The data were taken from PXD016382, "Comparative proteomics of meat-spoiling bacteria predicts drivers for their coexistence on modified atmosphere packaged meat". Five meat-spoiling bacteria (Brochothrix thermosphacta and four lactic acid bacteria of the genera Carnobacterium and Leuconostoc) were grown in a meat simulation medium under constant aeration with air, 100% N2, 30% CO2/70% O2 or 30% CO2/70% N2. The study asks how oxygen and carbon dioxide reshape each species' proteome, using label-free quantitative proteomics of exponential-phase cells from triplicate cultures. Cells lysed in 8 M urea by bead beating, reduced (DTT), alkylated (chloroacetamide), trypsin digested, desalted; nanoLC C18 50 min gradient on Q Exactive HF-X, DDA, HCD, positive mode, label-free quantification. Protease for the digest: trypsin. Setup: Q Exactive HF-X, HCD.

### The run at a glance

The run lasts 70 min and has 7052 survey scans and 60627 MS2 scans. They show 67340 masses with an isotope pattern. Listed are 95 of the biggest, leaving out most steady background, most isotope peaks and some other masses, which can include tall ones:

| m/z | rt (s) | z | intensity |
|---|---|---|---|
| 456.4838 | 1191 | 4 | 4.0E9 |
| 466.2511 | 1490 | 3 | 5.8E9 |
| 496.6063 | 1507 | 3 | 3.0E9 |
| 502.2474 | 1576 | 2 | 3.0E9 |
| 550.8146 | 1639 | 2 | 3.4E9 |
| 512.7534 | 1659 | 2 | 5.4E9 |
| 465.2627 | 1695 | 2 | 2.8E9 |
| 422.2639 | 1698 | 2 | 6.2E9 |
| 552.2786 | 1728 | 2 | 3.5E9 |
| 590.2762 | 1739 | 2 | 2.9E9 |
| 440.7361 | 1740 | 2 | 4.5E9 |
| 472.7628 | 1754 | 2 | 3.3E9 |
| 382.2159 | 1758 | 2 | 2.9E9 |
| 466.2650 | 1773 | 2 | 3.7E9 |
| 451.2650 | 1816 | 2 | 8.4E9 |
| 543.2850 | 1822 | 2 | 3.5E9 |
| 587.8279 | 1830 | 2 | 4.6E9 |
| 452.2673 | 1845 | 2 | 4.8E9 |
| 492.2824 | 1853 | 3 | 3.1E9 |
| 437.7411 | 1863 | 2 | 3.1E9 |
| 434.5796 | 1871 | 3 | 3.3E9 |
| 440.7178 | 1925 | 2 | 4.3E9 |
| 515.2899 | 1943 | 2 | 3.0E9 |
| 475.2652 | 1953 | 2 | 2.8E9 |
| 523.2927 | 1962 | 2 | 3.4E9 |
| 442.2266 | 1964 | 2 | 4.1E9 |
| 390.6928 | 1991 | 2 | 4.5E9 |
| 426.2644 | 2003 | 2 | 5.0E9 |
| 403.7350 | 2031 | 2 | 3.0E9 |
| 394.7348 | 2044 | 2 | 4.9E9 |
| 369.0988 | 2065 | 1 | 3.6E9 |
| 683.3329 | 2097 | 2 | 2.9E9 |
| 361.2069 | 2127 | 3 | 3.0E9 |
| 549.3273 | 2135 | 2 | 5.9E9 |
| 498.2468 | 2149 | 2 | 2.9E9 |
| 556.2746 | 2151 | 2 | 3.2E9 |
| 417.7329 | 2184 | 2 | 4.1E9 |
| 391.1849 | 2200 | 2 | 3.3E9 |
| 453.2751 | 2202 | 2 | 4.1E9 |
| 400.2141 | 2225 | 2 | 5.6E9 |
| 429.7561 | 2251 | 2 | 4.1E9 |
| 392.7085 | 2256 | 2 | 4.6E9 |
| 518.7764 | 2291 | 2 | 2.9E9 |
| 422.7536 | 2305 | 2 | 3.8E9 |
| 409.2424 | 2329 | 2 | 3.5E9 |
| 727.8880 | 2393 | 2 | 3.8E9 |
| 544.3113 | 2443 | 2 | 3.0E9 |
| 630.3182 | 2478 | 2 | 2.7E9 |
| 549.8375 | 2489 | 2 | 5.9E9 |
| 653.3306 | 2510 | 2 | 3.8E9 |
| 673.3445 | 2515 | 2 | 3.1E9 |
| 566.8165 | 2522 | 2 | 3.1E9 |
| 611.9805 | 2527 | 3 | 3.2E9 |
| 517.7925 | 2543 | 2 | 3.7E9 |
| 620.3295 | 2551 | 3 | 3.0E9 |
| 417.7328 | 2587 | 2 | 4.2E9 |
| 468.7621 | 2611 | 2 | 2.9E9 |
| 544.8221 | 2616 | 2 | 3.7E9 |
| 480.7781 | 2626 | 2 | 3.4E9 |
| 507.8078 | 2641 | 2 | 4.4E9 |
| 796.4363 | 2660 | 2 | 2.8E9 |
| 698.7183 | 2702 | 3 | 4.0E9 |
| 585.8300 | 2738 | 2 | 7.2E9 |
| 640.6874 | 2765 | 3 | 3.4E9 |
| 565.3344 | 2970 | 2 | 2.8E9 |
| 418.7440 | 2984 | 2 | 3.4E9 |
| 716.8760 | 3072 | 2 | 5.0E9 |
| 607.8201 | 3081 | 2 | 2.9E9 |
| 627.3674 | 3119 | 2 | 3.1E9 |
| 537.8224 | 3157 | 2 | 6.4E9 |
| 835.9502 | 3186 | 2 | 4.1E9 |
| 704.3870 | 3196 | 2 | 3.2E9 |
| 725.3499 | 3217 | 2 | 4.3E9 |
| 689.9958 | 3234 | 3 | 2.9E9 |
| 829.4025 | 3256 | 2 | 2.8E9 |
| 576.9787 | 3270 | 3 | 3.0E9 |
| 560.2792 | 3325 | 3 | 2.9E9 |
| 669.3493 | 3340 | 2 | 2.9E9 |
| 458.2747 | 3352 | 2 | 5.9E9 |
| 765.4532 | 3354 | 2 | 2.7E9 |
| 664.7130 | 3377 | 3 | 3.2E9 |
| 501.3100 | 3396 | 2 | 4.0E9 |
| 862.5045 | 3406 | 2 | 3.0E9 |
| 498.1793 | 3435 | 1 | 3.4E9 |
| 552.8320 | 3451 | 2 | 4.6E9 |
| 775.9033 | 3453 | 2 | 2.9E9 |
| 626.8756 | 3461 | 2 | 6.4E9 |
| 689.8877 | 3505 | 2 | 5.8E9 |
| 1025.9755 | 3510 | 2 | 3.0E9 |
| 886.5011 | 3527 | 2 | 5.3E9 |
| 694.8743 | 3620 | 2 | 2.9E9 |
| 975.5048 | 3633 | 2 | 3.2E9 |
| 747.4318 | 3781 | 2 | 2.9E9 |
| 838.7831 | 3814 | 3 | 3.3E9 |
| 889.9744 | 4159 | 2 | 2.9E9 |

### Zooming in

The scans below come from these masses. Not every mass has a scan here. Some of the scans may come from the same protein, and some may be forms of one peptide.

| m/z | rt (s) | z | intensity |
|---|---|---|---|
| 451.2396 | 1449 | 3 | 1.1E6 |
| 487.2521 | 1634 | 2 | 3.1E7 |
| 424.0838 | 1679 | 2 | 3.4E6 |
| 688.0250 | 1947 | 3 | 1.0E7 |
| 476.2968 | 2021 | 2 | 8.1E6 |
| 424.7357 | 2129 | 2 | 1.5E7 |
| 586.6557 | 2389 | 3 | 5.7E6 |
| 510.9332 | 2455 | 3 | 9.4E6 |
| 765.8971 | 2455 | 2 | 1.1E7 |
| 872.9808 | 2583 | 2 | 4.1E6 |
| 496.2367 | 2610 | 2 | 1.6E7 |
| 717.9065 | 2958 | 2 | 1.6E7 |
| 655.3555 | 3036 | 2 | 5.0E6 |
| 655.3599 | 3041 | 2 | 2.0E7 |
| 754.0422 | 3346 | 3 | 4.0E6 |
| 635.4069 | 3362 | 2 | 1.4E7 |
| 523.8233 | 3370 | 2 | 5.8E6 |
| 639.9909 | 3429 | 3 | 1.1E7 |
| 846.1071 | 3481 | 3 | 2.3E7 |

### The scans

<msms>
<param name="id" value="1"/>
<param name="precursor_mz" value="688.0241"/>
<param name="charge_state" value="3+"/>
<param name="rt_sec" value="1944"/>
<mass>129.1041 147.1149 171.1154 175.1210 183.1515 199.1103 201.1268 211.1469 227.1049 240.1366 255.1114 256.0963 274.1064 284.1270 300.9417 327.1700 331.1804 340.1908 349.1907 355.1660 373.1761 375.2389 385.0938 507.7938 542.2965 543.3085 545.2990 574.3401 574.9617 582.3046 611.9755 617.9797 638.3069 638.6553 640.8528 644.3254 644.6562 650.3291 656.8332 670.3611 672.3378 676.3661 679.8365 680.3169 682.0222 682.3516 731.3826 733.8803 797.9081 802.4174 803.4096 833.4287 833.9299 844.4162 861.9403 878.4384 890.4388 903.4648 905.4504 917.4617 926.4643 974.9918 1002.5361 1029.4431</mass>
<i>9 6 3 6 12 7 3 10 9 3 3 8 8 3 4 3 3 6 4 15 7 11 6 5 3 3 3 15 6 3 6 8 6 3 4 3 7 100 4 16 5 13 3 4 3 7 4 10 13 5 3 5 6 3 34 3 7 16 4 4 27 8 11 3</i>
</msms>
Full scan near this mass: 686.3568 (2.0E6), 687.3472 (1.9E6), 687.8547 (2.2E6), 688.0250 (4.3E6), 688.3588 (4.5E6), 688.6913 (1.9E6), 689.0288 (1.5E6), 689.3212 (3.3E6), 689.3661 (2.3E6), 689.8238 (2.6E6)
Assigned peaks:
m/z 175.1210: y1
m/z 375.2389: y3
m/z 507.7938: y9++
m/z 640.8528: y11++
m/z 676.3661: y12++
m/z 733.8803: y13++
m/z 797.9081: y14++
m/z 833.4287: y15++
m/z 861.9403: y16++
m/z 574.9617: y16+++
m/z 926.4643: y17++
m/z 617.9797: y17+++
m/z 974.9918: y18++
m/z 650.3291: y18+++
m/z 211.1469: b2
m/z 340.1908: b3
m/z 844.4162: b16++
m/z 670.3611: y6-H2O
m/z 917.4617: y17-H2O++
m/z 183.1515: a2
m/z 682.0222: precursor-H2O+++
m/z 682.3516: precursor-NH3+++
m/z 284.1270: internal PEG
m/z 355.1660: internal PEGA
m/z 833.9299: y15++ iso1
Putative peptide: LPEGAQDAHEAVRPTDVTR 0.99
From: DNA topoisomerase 1 (topA, A0AB35G0T6)

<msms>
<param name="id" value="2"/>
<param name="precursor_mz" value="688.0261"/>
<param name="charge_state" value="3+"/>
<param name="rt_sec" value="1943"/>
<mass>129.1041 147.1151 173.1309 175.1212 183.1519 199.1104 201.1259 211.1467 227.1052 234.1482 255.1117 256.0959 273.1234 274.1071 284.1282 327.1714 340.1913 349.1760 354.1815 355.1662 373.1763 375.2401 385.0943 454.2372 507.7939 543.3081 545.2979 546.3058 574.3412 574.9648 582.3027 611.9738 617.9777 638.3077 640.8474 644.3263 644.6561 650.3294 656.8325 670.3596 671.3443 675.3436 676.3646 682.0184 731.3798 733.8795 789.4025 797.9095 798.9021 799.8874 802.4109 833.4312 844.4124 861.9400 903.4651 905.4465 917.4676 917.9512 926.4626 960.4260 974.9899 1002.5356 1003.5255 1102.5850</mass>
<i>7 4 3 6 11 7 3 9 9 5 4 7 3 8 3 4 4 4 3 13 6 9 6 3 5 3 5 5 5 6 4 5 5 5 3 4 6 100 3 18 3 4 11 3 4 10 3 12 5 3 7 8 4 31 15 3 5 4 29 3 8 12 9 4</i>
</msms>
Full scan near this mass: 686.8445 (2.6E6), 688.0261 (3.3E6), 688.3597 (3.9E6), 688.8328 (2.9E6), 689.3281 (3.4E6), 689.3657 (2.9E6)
The same precursor as scan 1 and at about the same time. The peaks in common include scan 1's y14++, y15++, y16++, y16+++, y17++, y17+++, y18++ and y18+++.
Assigned peaks:
m/z 175.1212: y1
m/z 375.2401: y3
m/z 507.7939: y9++
m/z 640.8474: y11++
m/z 676.3646: y12++
m/z 733.8795: y13++
m/z 797.9095: y14++
m/z 833.4312: y15++
m/z 861.9400: y16++
m/z 574.9648: y16+++
m/z 926.4626: y17++
m/z 617.9777: y17+++
m/z 974.9899: y18++
m/z 650.3294: y18+++
m/z 211.1467: b2
m/z 340.1913: b3
m/z 844.4124: b16++
m/z 670.3596: y6-H2O
m/z 671.3443: y6-NH3
m/z 789.4025: y14-NH3++
m/z 917.9512: y17-NH3++
m/z 183.1519: a2
m/z 682.0184: precursor-H2O+++
m/z 284.1282: internal PEG
m/z 355.1662: internal PEGA
Putative peptide: LPEGAQDAHEAVRPTDVTR 0.99
From: DNA topoisomerase 1 (topA, A0AB35G0T6)

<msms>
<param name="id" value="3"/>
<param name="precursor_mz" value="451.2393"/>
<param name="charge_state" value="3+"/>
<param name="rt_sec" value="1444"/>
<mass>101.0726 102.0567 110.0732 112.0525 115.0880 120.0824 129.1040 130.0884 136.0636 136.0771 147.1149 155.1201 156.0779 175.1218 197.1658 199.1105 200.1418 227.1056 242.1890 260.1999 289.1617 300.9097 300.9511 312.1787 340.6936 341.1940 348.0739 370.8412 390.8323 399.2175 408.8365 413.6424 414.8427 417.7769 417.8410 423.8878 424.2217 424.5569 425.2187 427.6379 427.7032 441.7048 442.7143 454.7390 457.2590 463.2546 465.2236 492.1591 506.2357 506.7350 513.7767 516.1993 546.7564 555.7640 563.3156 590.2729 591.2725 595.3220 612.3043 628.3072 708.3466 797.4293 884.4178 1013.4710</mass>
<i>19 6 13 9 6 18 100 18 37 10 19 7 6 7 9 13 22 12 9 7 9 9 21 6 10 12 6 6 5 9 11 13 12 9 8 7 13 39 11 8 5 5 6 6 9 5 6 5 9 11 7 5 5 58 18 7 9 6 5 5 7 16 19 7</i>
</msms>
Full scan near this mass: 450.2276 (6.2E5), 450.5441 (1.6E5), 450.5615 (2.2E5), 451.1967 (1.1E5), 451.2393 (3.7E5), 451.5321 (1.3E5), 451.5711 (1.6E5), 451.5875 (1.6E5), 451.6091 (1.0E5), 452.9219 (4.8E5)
Assigned peaks:
m/z 175.1218: y1
m/z 595.3220: y4
m/z 884.4178: y7
m/z 442.7143: y7++
m/z 1013.4710: y8
m/z 555.7640: y9++
m/z 612.3043: y10++
m/z 242.1890: b2
m/z 289.1617: y4-H2O++
m/z 546.7564: y9-H2O++
m/z 102.0567: E immonium
m/z 136.0771: Y immonium
Putative peptide: KIPESSDEKYR 0.95
From: Amino acid biosynthesis protein (KII88_07780, A0AB35G0N8)

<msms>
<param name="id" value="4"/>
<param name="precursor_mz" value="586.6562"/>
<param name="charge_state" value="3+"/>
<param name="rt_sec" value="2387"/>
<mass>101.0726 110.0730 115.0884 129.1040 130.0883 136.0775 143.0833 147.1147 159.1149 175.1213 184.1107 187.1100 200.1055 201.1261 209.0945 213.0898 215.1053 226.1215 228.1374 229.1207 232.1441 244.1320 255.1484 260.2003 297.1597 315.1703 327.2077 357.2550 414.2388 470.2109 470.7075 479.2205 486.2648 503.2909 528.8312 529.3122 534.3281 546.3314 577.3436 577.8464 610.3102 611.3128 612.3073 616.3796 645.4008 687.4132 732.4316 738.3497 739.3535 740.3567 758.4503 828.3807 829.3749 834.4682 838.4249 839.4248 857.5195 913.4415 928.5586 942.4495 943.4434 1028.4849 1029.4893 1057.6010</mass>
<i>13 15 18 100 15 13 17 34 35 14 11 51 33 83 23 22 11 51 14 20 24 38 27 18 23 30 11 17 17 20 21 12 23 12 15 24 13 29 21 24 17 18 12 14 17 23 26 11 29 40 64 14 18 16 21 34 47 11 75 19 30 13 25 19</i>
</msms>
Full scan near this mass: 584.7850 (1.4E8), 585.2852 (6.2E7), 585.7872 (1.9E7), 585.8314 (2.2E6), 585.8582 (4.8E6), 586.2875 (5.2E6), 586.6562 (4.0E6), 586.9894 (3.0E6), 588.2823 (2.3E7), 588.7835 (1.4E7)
Assigned peaks:
m/z 147.1147: y1
m/z 546.3314: y5
m/z 645.4008: y6
m/z 732.4316: y7
m/z 1057.6010: y10
m/z 913.4415: b8
m/z 129.1040: y1-H2O
m/z 130.0883: y1-NH3
m/z 357.2550: y3-NH3
Putative peptide: EKDNTLPDLSVGDKVK 0.90
From: DNA topoisomerase 1 (topA, A0AB35G0T6)

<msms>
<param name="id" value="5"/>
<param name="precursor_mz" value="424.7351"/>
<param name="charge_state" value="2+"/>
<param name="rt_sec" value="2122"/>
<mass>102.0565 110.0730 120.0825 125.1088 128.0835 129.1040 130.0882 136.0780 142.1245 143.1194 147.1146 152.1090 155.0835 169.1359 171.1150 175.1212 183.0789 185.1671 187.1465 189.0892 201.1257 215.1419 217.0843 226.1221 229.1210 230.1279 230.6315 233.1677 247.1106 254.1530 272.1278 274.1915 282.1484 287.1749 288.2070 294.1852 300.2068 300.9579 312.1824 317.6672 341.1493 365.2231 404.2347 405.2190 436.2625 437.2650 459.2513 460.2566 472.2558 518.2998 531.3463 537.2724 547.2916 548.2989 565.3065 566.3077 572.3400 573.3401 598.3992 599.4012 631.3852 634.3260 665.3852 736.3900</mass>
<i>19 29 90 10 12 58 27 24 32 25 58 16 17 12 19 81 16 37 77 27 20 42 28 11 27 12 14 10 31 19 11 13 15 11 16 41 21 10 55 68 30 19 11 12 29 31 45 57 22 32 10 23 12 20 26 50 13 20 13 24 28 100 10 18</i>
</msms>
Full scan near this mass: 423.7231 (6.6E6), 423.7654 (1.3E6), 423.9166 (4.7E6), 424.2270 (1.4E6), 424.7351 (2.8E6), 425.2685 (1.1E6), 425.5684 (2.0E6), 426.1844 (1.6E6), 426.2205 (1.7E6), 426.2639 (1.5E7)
Assigned peaks:
m/z 147.1146: y1
m/z 294.1852: y2
m/z 537.2724: y4
m/z 634.3260: y5
m/z 317.6672: y5++
m/z 215.1419: b2
m/z 129.1040: y1-H2O
m/z 130.0882: y1-NH3
m/z 404.2347: y3-H2O
m/z 405.2190: y3-NH3
m/z 187.1465: a2
m/z 341.1493: internal PDQ
m/z 120.0825: F immonium
Putative peptide: LTPDQFK 0.40
From: DNA topoisomerase 1 (topA, A0AB35G0T6), if the peptide is right

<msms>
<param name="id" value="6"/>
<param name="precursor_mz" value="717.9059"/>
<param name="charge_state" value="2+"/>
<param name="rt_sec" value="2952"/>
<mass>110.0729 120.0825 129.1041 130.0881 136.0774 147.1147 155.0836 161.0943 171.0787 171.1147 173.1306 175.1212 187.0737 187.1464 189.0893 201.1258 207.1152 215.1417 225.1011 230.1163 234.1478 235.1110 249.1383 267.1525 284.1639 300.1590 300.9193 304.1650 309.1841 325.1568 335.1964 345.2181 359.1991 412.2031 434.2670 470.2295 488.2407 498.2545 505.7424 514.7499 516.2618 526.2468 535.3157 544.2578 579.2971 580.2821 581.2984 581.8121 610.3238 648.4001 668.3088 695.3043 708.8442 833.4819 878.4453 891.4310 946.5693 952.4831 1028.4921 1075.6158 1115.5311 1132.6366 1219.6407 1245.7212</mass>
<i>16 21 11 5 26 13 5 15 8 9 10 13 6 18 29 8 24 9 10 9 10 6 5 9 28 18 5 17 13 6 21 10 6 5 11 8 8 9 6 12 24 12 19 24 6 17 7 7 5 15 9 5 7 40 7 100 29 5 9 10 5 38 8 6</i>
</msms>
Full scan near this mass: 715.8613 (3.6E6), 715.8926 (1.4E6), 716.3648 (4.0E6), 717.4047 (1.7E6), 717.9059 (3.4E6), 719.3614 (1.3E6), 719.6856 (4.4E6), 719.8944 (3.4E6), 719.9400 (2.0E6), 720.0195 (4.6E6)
Assigned peaks: nothing assigned
Putative peptide: not identified

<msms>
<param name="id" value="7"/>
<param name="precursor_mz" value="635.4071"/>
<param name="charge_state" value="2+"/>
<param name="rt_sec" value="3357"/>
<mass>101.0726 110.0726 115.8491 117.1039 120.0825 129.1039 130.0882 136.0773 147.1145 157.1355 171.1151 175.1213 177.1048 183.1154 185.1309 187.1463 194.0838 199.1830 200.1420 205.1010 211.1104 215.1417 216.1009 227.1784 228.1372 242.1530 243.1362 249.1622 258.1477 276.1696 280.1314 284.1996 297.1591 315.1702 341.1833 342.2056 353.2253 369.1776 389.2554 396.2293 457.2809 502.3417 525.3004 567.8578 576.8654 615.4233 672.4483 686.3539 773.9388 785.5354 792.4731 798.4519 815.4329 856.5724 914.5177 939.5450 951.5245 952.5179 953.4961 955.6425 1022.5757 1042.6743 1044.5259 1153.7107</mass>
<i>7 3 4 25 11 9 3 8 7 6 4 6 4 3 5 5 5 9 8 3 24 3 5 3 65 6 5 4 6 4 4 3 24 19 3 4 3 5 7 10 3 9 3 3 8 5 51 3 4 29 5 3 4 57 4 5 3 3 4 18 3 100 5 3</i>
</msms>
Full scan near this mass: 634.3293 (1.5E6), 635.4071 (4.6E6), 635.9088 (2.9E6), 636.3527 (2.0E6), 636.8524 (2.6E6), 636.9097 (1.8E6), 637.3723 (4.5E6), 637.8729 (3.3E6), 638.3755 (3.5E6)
Assigned peaks:
m/z 175.1213: y1
m/z 276.1696: y2
m/z 389.2554: y3
m/z 502.3417: y4
m/z 615.4233: y5
m/z 672.4483: y6
m/z 785.5354: y7
m/z 856.5724: y8
m/z 955.6425: y9
m/z 1042.6743: y10
m/z 228.1372: b2
m/z 315.1702: b3
m/z 1153.7107: y11-NH3
m/z 576.8654: y11-H2O++
m/z 211.1104: b2-NH3
m/z 297.1591: b3-H2O
m/z 396.2293: b4-H2O
m/z 200.1420: a2
m/z 157.1355: internal AL-CO
m/z 171.1151: internal VA
m/z 185.1309: internal AL
m/z 187.1463: internal IT-CO
m/z 199.1830: internal LI-CO
m/z 215.1417: internal IT
m/z 216.1009: internal QS
m/z 227.1784: internal LI
m/z 242.1530: internal ALG
m/z 258.1477: internal SVA
m/z 284.1996: internal VAL
m/z 101.0726: Q immonium
Putative peptide: VQSVALGLIITR 0.99
From: DNA topoisomerase 1 (topA, A0AB35G0T6)

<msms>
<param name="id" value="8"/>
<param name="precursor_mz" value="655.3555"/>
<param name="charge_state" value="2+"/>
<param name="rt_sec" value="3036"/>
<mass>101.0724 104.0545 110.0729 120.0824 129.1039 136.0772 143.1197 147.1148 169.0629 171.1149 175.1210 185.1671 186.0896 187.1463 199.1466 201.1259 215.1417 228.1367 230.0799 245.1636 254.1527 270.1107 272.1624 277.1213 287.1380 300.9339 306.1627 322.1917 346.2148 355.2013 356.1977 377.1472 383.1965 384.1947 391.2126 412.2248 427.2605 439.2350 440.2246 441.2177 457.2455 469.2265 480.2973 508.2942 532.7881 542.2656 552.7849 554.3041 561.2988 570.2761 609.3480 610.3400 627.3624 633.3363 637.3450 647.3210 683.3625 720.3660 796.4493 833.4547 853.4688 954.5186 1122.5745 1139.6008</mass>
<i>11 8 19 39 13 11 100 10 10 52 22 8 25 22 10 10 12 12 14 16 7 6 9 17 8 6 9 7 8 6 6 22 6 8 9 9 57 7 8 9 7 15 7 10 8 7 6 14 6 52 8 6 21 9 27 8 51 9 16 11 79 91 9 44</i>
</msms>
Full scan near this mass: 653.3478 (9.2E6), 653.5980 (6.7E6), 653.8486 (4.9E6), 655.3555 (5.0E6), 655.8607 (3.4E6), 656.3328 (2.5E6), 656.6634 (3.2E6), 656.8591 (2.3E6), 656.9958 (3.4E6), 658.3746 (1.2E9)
Assigned peaks:
m/z 175.1210: y1
m/z 306.1627: y2
m/z 469.2265: y3
m/z 570.2761: y4
m/z 683.3625: y5
m/z 796.4493: y6
m/z 853.4688: y7
m/z 954.5186: y8
m/z 1139.6008: y10
m/z 171.1149: b2
m/z 228.1367: b3
m/z 356.1977: b4
m/z 457.2455: b5
m/z 532.7881: y9-H2O++
m/z 1122.5745: y10-NH3
m/z 561.2988: y10-H2O++
m/z 439.2350: b5-H2O
m/z 609.3480: b7-H2O
m/z 143.1197: a2
m/z 186.0896: internal GQ
m/z 187.1463: internal IT-CO
m/z 215.1417: internal IT
m/z 254.1527: internal TGL-H2O
m/z 272.1624: internal TGL
m/z 287.1380: internal GQT
m/z 101.0724: Q immonium
m/z 104.0545: M immonium
m/z 136.0772: Y immonium
Putative peptide: GIGQTGLITYMR 0.90
From: DNA topoisomerase 1 (topA, A0AB35G0T6)

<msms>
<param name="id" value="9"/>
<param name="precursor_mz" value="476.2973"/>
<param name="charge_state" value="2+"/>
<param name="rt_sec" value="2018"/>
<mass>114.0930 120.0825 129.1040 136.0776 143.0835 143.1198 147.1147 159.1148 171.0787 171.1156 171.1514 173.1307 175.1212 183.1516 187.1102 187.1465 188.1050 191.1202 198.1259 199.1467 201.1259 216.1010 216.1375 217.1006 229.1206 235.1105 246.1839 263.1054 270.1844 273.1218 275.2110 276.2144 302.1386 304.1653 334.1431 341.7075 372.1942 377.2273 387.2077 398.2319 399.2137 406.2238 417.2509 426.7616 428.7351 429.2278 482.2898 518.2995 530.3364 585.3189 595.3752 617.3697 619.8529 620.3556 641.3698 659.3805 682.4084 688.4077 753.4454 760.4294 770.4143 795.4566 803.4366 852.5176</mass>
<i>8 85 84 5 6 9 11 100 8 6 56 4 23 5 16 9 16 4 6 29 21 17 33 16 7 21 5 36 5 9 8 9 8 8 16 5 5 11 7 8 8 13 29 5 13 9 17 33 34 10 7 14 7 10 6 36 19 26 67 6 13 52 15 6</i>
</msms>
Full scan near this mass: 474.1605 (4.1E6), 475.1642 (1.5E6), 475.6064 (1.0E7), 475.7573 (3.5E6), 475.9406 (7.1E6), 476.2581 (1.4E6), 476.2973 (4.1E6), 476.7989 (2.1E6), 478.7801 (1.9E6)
Assigned peaks:
m/z 175.1212: y1
m/z 482.2898: y4
m/z 595.3752: y5
m/z 682.4084: y6
m/z 341.7075: y6++
m/z 753.4454: y7
m/z 377.2273: y7++
m/z 852.5176: y8
m/z 426.7616: y8++
m/z 199.1467: b2
m/z 270.1844: b3
m/z 171.1514: a2
Putative peptide: VVASLGHIR 0.99
From: DNA topoisomerase 1 (topA, A0AB35G0T6)
Likely co-fragmented peptide: SVDISKPISVSHR (3+), giving b2 187.1102, b3 302.1386, y3 399.2137, y5 585.3189, y7 795.4566

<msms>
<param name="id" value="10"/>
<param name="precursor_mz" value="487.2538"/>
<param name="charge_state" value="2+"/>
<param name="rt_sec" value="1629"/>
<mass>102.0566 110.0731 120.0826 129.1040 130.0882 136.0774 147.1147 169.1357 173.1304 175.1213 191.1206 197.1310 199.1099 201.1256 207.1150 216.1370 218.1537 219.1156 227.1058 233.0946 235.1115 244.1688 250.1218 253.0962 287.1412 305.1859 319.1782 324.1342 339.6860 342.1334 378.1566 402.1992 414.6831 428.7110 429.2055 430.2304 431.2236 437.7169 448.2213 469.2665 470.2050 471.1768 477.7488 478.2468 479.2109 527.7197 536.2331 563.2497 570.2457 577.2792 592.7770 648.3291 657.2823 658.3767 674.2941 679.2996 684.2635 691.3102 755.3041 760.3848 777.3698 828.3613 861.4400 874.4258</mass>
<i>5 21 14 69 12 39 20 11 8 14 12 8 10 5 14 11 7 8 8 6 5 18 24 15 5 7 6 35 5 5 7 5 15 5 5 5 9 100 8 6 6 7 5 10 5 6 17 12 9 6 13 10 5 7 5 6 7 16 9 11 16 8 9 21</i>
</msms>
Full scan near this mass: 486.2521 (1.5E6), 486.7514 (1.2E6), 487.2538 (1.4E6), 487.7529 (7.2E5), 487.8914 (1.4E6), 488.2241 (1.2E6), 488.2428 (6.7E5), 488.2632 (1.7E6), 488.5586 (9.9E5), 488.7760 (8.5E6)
Assigned peaks:
m/z 218.1537: y2
m/z 305.1859: y3
m/z 648.3291: y6
m/z 777.3698: y7
m/z 874.4258: y8
m/z 437.7169: y8++
m/z 197.1310: b2
m/z 570.2457: b5
m/z 201.1256: y2-NH3
m/z 428.7110: y8-H2O++
m/z 429.2055: y8-NH3++
m/z 169.1357: a2
m/z 478.2468: precursor-H2O++
m/z 342.1334: internal PED
m/z 471.1768: internal PEDE
m/z 657.2823: internal PEDEVS
m/z 102.0566: E immonium
Putative peptide: VPEDEVSKA 0.99
From: DNA topoisomerase 1 (topA, A0AB35G0T6)
Likely co-fragmented peptide: NYLNEHQDESGR (3+), giving y1 175.1213, y3 319.1782, y4 448.2213, y5 563.2497, y6 691.3102

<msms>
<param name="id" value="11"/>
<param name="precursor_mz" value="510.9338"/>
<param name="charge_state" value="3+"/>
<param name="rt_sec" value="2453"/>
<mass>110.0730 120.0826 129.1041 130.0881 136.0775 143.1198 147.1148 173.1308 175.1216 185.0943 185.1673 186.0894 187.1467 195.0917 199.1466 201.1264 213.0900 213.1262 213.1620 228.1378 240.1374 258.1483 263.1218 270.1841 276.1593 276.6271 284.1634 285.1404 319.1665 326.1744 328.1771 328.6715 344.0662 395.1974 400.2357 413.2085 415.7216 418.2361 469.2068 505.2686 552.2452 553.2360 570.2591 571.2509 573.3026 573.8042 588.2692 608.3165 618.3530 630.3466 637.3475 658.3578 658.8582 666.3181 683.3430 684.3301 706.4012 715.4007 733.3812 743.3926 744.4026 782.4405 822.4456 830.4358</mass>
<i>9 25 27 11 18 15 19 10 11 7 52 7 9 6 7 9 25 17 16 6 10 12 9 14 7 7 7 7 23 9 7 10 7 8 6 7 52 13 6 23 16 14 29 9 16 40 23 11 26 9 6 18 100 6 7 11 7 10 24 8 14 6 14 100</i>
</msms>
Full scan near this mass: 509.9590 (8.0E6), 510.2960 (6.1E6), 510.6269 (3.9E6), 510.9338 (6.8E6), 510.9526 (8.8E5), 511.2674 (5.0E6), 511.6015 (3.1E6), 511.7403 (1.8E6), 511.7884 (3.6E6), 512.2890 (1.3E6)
Against scan 4, this peptide measures about 227.17 Da lighter. Shared peaks include scan 4's y1. Shifted by that mass: scan 4's y5 to 319.1665 (y3 here), y6 to 418.2361 (y4 here), y7 to 505.2686 (y5 here), y10 to 830.4358 (y8 here).
Assigned peaks:
m/z 147.1148: y1
m/z 319.1665: y3
m/z 418.2361: y4
m/z 505.2686: y5
m/z 618.3530: y6
m/z 733.3812: y7
m/z 830.4358: y8
m/z 415.7216: y8++
m/z 258.1483: b2
m/z 588.2692: b5
m/z 129.1041: y1-H2O
m/z 130.0881: y1-NH3
m/z 240.1374: b2-H2O
m/z 469.2068: b4-H2O
m/z 570.2591: b5-H2O
m/z 683.3430: b6-H2O
m/z 684.3301: b6-NH3
m/z 326.1744: internal LPD
m/z 413.2085: internal PDLS
Putative peptide: EKDNTLPDLSVGDK 0.99
From: DNA topoisomerase 1 (topA, A0AB35G0T6)

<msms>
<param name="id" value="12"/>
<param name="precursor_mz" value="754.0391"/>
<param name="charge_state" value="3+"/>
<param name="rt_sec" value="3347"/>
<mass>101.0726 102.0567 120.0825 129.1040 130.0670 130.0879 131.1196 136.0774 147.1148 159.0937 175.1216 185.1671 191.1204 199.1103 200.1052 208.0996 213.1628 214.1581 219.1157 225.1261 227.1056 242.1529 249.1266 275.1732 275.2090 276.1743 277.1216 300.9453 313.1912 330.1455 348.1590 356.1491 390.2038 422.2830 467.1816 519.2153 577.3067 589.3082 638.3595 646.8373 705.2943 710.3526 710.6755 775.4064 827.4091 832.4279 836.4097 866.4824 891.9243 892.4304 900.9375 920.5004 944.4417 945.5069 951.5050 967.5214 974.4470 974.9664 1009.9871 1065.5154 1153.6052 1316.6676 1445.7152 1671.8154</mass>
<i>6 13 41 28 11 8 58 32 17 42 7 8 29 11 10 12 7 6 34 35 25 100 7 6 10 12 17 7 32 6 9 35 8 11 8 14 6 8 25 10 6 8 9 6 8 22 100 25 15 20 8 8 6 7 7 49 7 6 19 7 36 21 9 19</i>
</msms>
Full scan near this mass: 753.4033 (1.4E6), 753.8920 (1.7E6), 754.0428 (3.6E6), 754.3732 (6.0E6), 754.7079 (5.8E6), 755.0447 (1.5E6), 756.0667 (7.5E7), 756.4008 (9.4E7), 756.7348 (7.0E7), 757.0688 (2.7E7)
Assigned peaks:
m/z 147.1148: y1
m/z 275.2090: y2
m/z 422.2830: y3
m/z 638.3595: y5
m/z 967.5214: y8
m/z 1153.6052: y9
m/z 577.3067: y9++
m/z 1316.6676: y10
m/z 1445.7152: y11
m/z 1671.8154: y13
m/z 836.4097: y13++
m/z 900.9375: y14++
m/z 1009.9871: y16++
m/z 242.1529: b2
m/z 313.1912: b3
m/z 589.3082: b5
m/z 944.4417: b8
m/z 129.1040: y1-H2O
m/z 130.0879: y1-NH3
m/z 827.4091: y13-H2O++
m/z 891.9243: y14-H2O++
m/z 225.1261: b2-NH3
m/z 214.1581: a2
m/z 191.1204: internal AF-CO
m/z 199.1103: internal EP-CO
m/z 200.1052: internal QA
m/z 219.1157: internal AF
m/z 227.1056: internal EP
m/z 249.1266: internal FE-CO
m/z 276.1743: internal FK
m/z 277.1216: internal FE
m/z 348.1590: internal AFE
m/z 356.1491: internal EPE
m/z 519.2153: internal PEEY
m/z 705.2943: internal PEEYW
m/z 101.0726: Q immonium
m/z 102.0567: E immonium
m/z 120.0825: F immonium
m/z 136.0774: Y immonium
m/z 159.0937: W immonium
m/z 892.4304: y14-H2O++ iso1
Putative peptide: IQAFEPEEYWTLDSEFKK 0.99
From: DNA topoisomerase 1 (topA, A0AB35G0T6)
Likely co-fragmented peptide: QMAAFKPDTVILLGGGSALDAGK (3+), giving y3 275.1732, y4 390.2038, y9 775.4064, y10 832.4279, y11 945.5069

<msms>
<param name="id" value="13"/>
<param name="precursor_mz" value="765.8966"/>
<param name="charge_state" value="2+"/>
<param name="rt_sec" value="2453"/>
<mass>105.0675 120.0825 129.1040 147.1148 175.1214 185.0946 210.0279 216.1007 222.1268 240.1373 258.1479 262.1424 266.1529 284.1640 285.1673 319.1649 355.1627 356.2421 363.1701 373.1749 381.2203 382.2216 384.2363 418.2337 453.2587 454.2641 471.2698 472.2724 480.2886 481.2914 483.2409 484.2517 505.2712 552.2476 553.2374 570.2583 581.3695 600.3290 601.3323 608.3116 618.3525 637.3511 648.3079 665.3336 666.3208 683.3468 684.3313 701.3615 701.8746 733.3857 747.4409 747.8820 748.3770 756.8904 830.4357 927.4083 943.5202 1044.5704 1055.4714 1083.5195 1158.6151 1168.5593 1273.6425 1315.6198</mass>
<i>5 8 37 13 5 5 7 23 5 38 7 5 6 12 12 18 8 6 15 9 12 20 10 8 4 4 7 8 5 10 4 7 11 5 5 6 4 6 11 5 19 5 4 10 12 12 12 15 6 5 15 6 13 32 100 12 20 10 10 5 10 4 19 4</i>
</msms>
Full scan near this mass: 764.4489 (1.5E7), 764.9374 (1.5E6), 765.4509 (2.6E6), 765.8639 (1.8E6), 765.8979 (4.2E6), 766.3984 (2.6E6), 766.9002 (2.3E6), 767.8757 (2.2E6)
The same neutral mass as scan 11, at another charge and at about the same time. Recurring here: scan 11's b2, y1, y3, y4, y5, y6, y7 and y8.
Assigned peaks:
m/z 147.1148: y1
m/z 262.1424: y2
m/z 319.1649: y3
m/z 418.2337: y4
m/z 505.2712: y5
m/z 618.3525: y6
m/z 733.3857: y7
m/z 830.4357: y8
m/z 943.5202: y9
m/z 1044.5704: y10
m/z 1158.6151: y11
m/z 1273.6425: y12
m/z 258.1479: b2
m/z 373.1749: b3
m/z 701.3615: b6
m/z 129.1040: y1-H2O
m/z 601.3323: y6-NH3
m/z 240.1373: b2-H2O
m/z 355.1627: b3-H2O
m/z 570.2583: b5-H2O
m/z 683.3468: b6-H2O
m/z 684.3313: b6-NH3
m/z 756.8904: precursor-H2O++
m/z 216.1007: internal NT
Putative peptide: EKDNTLPDLSVGDK 0.99
From: DNA topoisomerase 1 (topA, A0AB35G0T6)

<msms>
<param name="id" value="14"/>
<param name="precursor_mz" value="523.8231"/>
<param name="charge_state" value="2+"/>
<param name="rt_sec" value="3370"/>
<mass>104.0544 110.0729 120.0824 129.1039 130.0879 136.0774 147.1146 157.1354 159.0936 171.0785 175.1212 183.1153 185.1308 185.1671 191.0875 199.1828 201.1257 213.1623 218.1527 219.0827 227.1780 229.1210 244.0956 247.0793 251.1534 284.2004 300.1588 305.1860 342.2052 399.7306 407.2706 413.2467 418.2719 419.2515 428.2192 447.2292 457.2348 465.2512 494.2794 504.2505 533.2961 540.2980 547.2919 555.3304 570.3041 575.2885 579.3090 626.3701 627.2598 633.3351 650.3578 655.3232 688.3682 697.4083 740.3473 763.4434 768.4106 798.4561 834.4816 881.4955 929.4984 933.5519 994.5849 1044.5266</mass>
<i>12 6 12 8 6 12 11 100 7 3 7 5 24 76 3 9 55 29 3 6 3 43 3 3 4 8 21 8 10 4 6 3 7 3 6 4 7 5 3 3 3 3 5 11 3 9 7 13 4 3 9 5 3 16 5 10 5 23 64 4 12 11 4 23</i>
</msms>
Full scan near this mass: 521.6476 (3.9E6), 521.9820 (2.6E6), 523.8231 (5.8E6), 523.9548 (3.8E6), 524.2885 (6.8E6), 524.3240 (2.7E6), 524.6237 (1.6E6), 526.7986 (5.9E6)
Assigned peaks:
m/z 147.1146: y1
m/z 407.2706: y3
m/z 650.3578: y5
m/z 763.4434: y6
m/z 834.4816: y7
m/z 933.5519: y8
m/z 213.1623: b2
m/z 284.2004: b3
m/z 129.1039: y1-H2O
m/z 130.0879: y1-NH3
m/z 633.3351: y5-NH3
m/z 185.1671: a2
m/z 428.2192: internal ALQD
m/z 504.2505: internal LQDF
m/z 120.0824: F immonium
Putative peptide: IVALQDFIK 0.99
From: Amino acid biosynthesis protein (KII88_07780, A0AB35G0N8)
Likely co-fragmented peptide: AIDLLDMTAAHLSAK (3+), giving b2 185.1308, y2 218.1527, b3 300.1588, y3 305.1860, b4 413.2467, y4 418.2719, y5 555.3304, y6 626.3701, y7 697.4083, y8 798.4561, y9 929.4984, y10 1044.5266

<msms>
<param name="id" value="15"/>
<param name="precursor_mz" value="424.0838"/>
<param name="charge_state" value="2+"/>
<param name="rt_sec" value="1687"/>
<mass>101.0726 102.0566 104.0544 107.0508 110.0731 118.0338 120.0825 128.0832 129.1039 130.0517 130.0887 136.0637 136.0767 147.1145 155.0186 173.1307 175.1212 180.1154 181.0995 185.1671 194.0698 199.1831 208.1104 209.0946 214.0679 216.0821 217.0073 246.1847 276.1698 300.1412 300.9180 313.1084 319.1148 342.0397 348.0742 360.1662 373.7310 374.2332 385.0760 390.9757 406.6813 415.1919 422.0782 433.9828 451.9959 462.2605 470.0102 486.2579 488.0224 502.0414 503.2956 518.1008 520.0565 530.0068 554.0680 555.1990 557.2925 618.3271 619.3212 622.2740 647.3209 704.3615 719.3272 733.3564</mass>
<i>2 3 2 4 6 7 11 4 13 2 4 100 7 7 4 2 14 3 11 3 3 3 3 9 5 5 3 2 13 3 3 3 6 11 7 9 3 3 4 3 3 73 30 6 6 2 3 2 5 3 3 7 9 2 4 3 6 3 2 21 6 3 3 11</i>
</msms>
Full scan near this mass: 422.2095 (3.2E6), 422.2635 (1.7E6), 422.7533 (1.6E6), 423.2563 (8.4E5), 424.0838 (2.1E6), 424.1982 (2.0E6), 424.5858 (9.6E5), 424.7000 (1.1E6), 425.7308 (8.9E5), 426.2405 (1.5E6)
Assigned peaks: nothing assigned
Putative peptide: none found

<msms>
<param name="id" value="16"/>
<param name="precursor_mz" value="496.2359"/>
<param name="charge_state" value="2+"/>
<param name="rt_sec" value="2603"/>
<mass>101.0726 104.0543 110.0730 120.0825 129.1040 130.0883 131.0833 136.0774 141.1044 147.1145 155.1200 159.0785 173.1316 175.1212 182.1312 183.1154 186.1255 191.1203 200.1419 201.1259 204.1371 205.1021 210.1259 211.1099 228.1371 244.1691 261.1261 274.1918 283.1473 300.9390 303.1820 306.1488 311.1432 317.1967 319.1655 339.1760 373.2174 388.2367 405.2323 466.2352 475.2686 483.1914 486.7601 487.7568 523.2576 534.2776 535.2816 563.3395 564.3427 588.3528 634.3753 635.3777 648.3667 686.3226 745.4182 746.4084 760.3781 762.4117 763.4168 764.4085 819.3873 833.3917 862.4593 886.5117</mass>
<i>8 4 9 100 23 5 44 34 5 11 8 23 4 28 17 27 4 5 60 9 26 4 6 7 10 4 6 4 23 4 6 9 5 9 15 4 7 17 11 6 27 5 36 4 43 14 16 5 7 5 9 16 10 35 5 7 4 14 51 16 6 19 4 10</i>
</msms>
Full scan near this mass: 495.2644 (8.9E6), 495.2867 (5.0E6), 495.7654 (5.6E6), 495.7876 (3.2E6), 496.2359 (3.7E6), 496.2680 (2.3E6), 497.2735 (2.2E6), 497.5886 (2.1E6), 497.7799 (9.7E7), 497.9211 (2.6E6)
Assigned peaks:
m/z 147.1145: y1
m/z 204.1371: y2
m/z 319.1655: y3
m/z 466.2352: y4
m/z 523.2576: y5
m/z 686.3226: y6
m/z 833.3917: y7
m/z 159.0785: b2
m/z 306.1488: b3
m/z 129.1040: y1-H2O
m/z 130.0883: y1-NH3
m/z 186.1255: y2-H2O
m/z 131.0833: a2
m/z 483.1914: internal YGFD
m/z 120.0825: F immonium
m/z 136.0774: Y immonium
Putative peptide: SAFYGFDGK 0.99
From: DNA topoisomerase 1 (topA, A0AB35G0T6)

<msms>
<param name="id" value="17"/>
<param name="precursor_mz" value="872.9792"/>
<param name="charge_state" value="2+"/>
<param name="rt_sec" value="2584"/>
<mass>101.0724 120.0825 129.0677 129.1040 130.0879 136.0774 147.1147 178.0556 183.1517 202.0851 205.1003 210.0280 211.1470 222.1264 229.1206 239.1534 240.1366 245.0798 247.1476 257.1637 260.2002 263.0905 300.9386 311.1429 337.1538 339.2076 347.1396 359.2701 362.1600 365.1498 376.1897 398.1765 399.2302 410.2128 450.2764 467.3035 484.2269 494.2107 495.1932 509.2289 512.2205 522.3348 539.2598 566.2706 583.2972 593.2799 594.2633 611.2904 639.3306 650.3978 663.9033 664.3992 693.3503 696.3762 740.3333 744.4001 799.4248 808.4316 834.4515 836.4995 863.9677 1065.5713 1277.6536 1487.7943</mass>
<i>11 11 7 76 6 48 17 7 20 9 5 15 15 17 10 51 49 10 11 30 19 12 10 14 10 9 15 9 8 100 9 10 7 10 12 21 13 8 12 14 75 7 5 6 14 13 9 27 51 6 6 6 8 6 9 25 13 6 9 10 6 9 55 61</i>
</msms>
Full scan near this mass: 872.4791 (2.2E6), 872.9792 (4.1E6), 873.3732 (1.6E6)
Assigned peaks:
m/z 147.1147: y1
m/z 260.2002: y2
m/z 359.2701: y3
m/z 522.3348: y4
m/z 650.3978: y5
m/z 836.4995: y7
m/z 1065.5713: y9
m/z 1277.6536: y11
m/z 639.3306: y11++
m/z 1487.7943: y13
m/z 744.4001: y13++
m/z 808.4316: y14++
m/z 257.1637: b2
m/z 467.3035: b4
m/z 693.3503: b12++
m/z 799.4248: b14++
m/z 129.1040: y1-H2O
m/z 130.0879: y1-NH3
m/z 239.1534: b2-H2O
m/z 240.1366: b2-NH3
m/z 450.2764: b4-NH3
m/z 863.9677: precursor-NH3++
m/z 183.1517: internal PL-CO
m/z 211.1470: internal PL
m/z 339.2076: internal QPL
m/z 101.0724: Q immonium
m/z 136.0774: Y immonium
Putative peptide: KQPLPDNDSVQYVLK picked at isotope +1 0.99
From: DNA topoisomerase 1 (topA, A0AB35G0T6)

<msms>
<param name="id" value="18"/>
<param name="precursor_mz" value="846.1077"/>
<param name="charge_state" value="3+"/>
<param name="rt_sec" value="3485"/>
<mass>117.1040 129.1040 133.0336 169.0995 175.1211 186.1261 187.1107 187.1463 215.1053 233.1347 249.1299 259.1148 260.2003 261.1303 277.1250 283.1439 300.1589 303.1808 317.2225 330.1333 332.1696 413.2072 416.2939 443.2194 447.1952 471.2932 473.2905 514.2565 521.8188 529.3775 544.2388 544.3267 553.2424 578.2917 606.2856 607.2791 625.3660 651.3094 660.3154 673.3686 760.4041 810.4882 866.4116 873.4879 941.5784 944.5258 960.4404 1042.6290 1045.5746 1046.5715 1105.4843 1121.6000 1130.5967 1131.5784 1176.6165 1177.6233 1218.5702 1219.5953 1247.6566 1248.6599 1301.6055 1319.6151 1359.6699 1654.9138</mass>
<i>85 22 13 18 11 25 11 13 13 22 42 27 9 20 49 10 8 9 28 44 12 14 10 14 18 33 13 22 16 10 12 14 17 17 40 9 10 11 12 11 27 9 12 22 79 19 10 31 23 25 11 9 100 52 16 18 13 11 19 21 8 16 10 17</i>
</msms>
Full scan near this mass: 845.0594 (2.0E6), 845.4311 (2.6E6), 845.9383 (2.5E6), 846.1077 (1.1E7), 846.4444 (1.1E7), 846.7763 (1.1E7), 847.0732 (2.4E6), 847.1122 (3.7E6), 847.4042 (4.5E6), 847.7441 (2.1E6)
Assigned peaks: nothing assigned
Putative peptide: none found

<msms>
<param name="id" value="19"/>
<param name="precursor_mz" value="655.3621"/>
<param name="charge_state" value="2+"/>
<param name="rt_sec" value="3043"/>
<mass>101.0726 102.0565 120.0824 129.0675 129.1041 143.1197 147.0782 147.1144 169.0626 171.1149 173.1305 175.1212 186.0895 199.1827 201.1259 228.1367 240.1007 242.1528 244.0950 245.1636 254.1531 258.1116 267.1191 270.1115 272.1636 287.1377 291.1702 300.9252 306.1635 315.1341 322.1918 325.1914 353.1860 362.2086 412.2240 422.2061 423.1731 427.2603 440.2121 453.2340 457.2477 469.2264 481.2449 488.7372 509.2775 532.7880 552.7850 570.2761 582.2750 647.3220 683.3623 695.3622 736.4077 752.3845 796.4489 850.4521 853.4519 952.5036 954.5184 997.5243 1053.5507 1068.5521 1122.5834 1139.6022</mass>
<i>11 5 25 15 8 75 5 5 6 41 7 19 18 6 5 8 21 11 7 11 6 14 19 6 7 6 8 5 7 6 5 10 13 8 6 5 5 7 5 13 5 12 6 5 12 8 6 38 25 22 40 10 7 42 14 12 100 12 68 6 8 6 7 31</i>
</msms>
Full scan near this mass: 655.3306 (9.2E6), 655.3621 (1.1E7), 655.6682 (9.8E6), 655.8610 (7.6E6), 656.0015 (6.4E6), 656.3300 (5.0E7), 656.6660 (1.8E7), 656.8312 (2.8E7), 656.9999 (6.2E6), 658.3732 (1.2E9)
Same precursor as scan 8 and at about the same time. Shared peaks include scan 8's y1, y2, y3, y4, y5, y6, y8 and y10.
Assigned peaks:
m/z 175.1212: y1
m/z 306.1635: y2
m/z 469.2264: y3
m/z 570.2761: y4
m/z 683.3623: y5
m/z 796.4489: y6
m/z 954.5184: y8
m/z 1139.6022: y10
m/z 171.1149: b2
m/z 228.1367: b3
m/z 457.2477: b5
m/z 532.7880: y9-H2O++
m/z 1122.5834: y10-NH3
m/z 143.1197: a2
m/z 186.0895: internal GQ
m/z 254.1531: internal TGL-H2O
m/z 272.1636: internal TGL
m/z 287.1377: internal GQT
m/z 101.0726: Q immonium
Putative peptide: GIGQTGLITYMR 0.99
From: DNA topoisomerase 1 (topA, A0AB35G0T6)

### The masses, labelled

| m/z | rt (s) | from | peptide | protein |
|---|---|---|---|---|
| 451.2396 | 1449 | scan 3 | KIPESSDEKYR | Amino acid biosynthesis protein (A0AB35G0N8) |
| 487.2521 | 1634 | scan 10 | VPEDEVSKA | topA |
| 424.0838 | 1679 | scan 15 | no label | - |
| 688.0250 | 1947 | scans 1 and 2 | LPEGAQDAHEAVRPTDVTR | topA |
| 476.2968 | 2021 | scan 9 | VVASLGHIR | topA |
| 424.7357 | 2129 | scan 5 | LTPDQFK (only a guess) | topA, if the peptide is right |
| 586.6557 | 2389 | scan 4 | EKDNTLPDLSVGDKVK | topA |
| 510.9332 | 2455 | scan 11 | EKDNTLPDLSVGDK | topA |
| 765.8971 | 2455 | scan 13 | EKDNTLPDLSVGDK | topA |
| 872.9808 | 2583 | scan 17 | KQPLPDNDSVQYVLK picked at isotope +1 | topA |
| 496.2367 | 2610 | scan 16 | SAFYGFDGK | topA |
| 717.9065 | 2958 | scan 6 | no label | - |
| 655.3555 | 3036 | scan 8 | GIGQTGLITYMR | topA |
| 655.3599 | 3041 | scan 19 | GIGQTGLITYMR | topA |
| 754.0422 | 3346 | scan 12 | IQAFEPEEYWTLDSEFKK | topA |
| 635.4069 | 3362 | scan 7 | VQSVALGLIITR | topA |
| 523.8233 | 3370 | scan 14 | IVALQDFIK | Amino acid biosynthesis protein (A0AB35G0N8) |
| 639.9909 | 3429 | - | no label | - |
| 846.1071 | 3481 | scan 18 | no label | - |

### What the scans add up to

- Scans 1, 2, 4, 7, 8, 9, 10, 11, 12, 13, 16, 17 and 19: 10 peptides of DNA topoisomerase 1 (topA, A0AB35G0T6). These scans cover residues 50-58, 190-201, 205-222, 229-252, 314-325, 361-379, 448-463 and 688-696 of its 696 residues. Scan 5 may belong here too.
- Scans 3 and 14: 2 peptides of Amino acid biosynthesis protein (KII88_07780, A0AB35G0N8). These scans cover residues 134-142 and 157-167 of its 184 residues.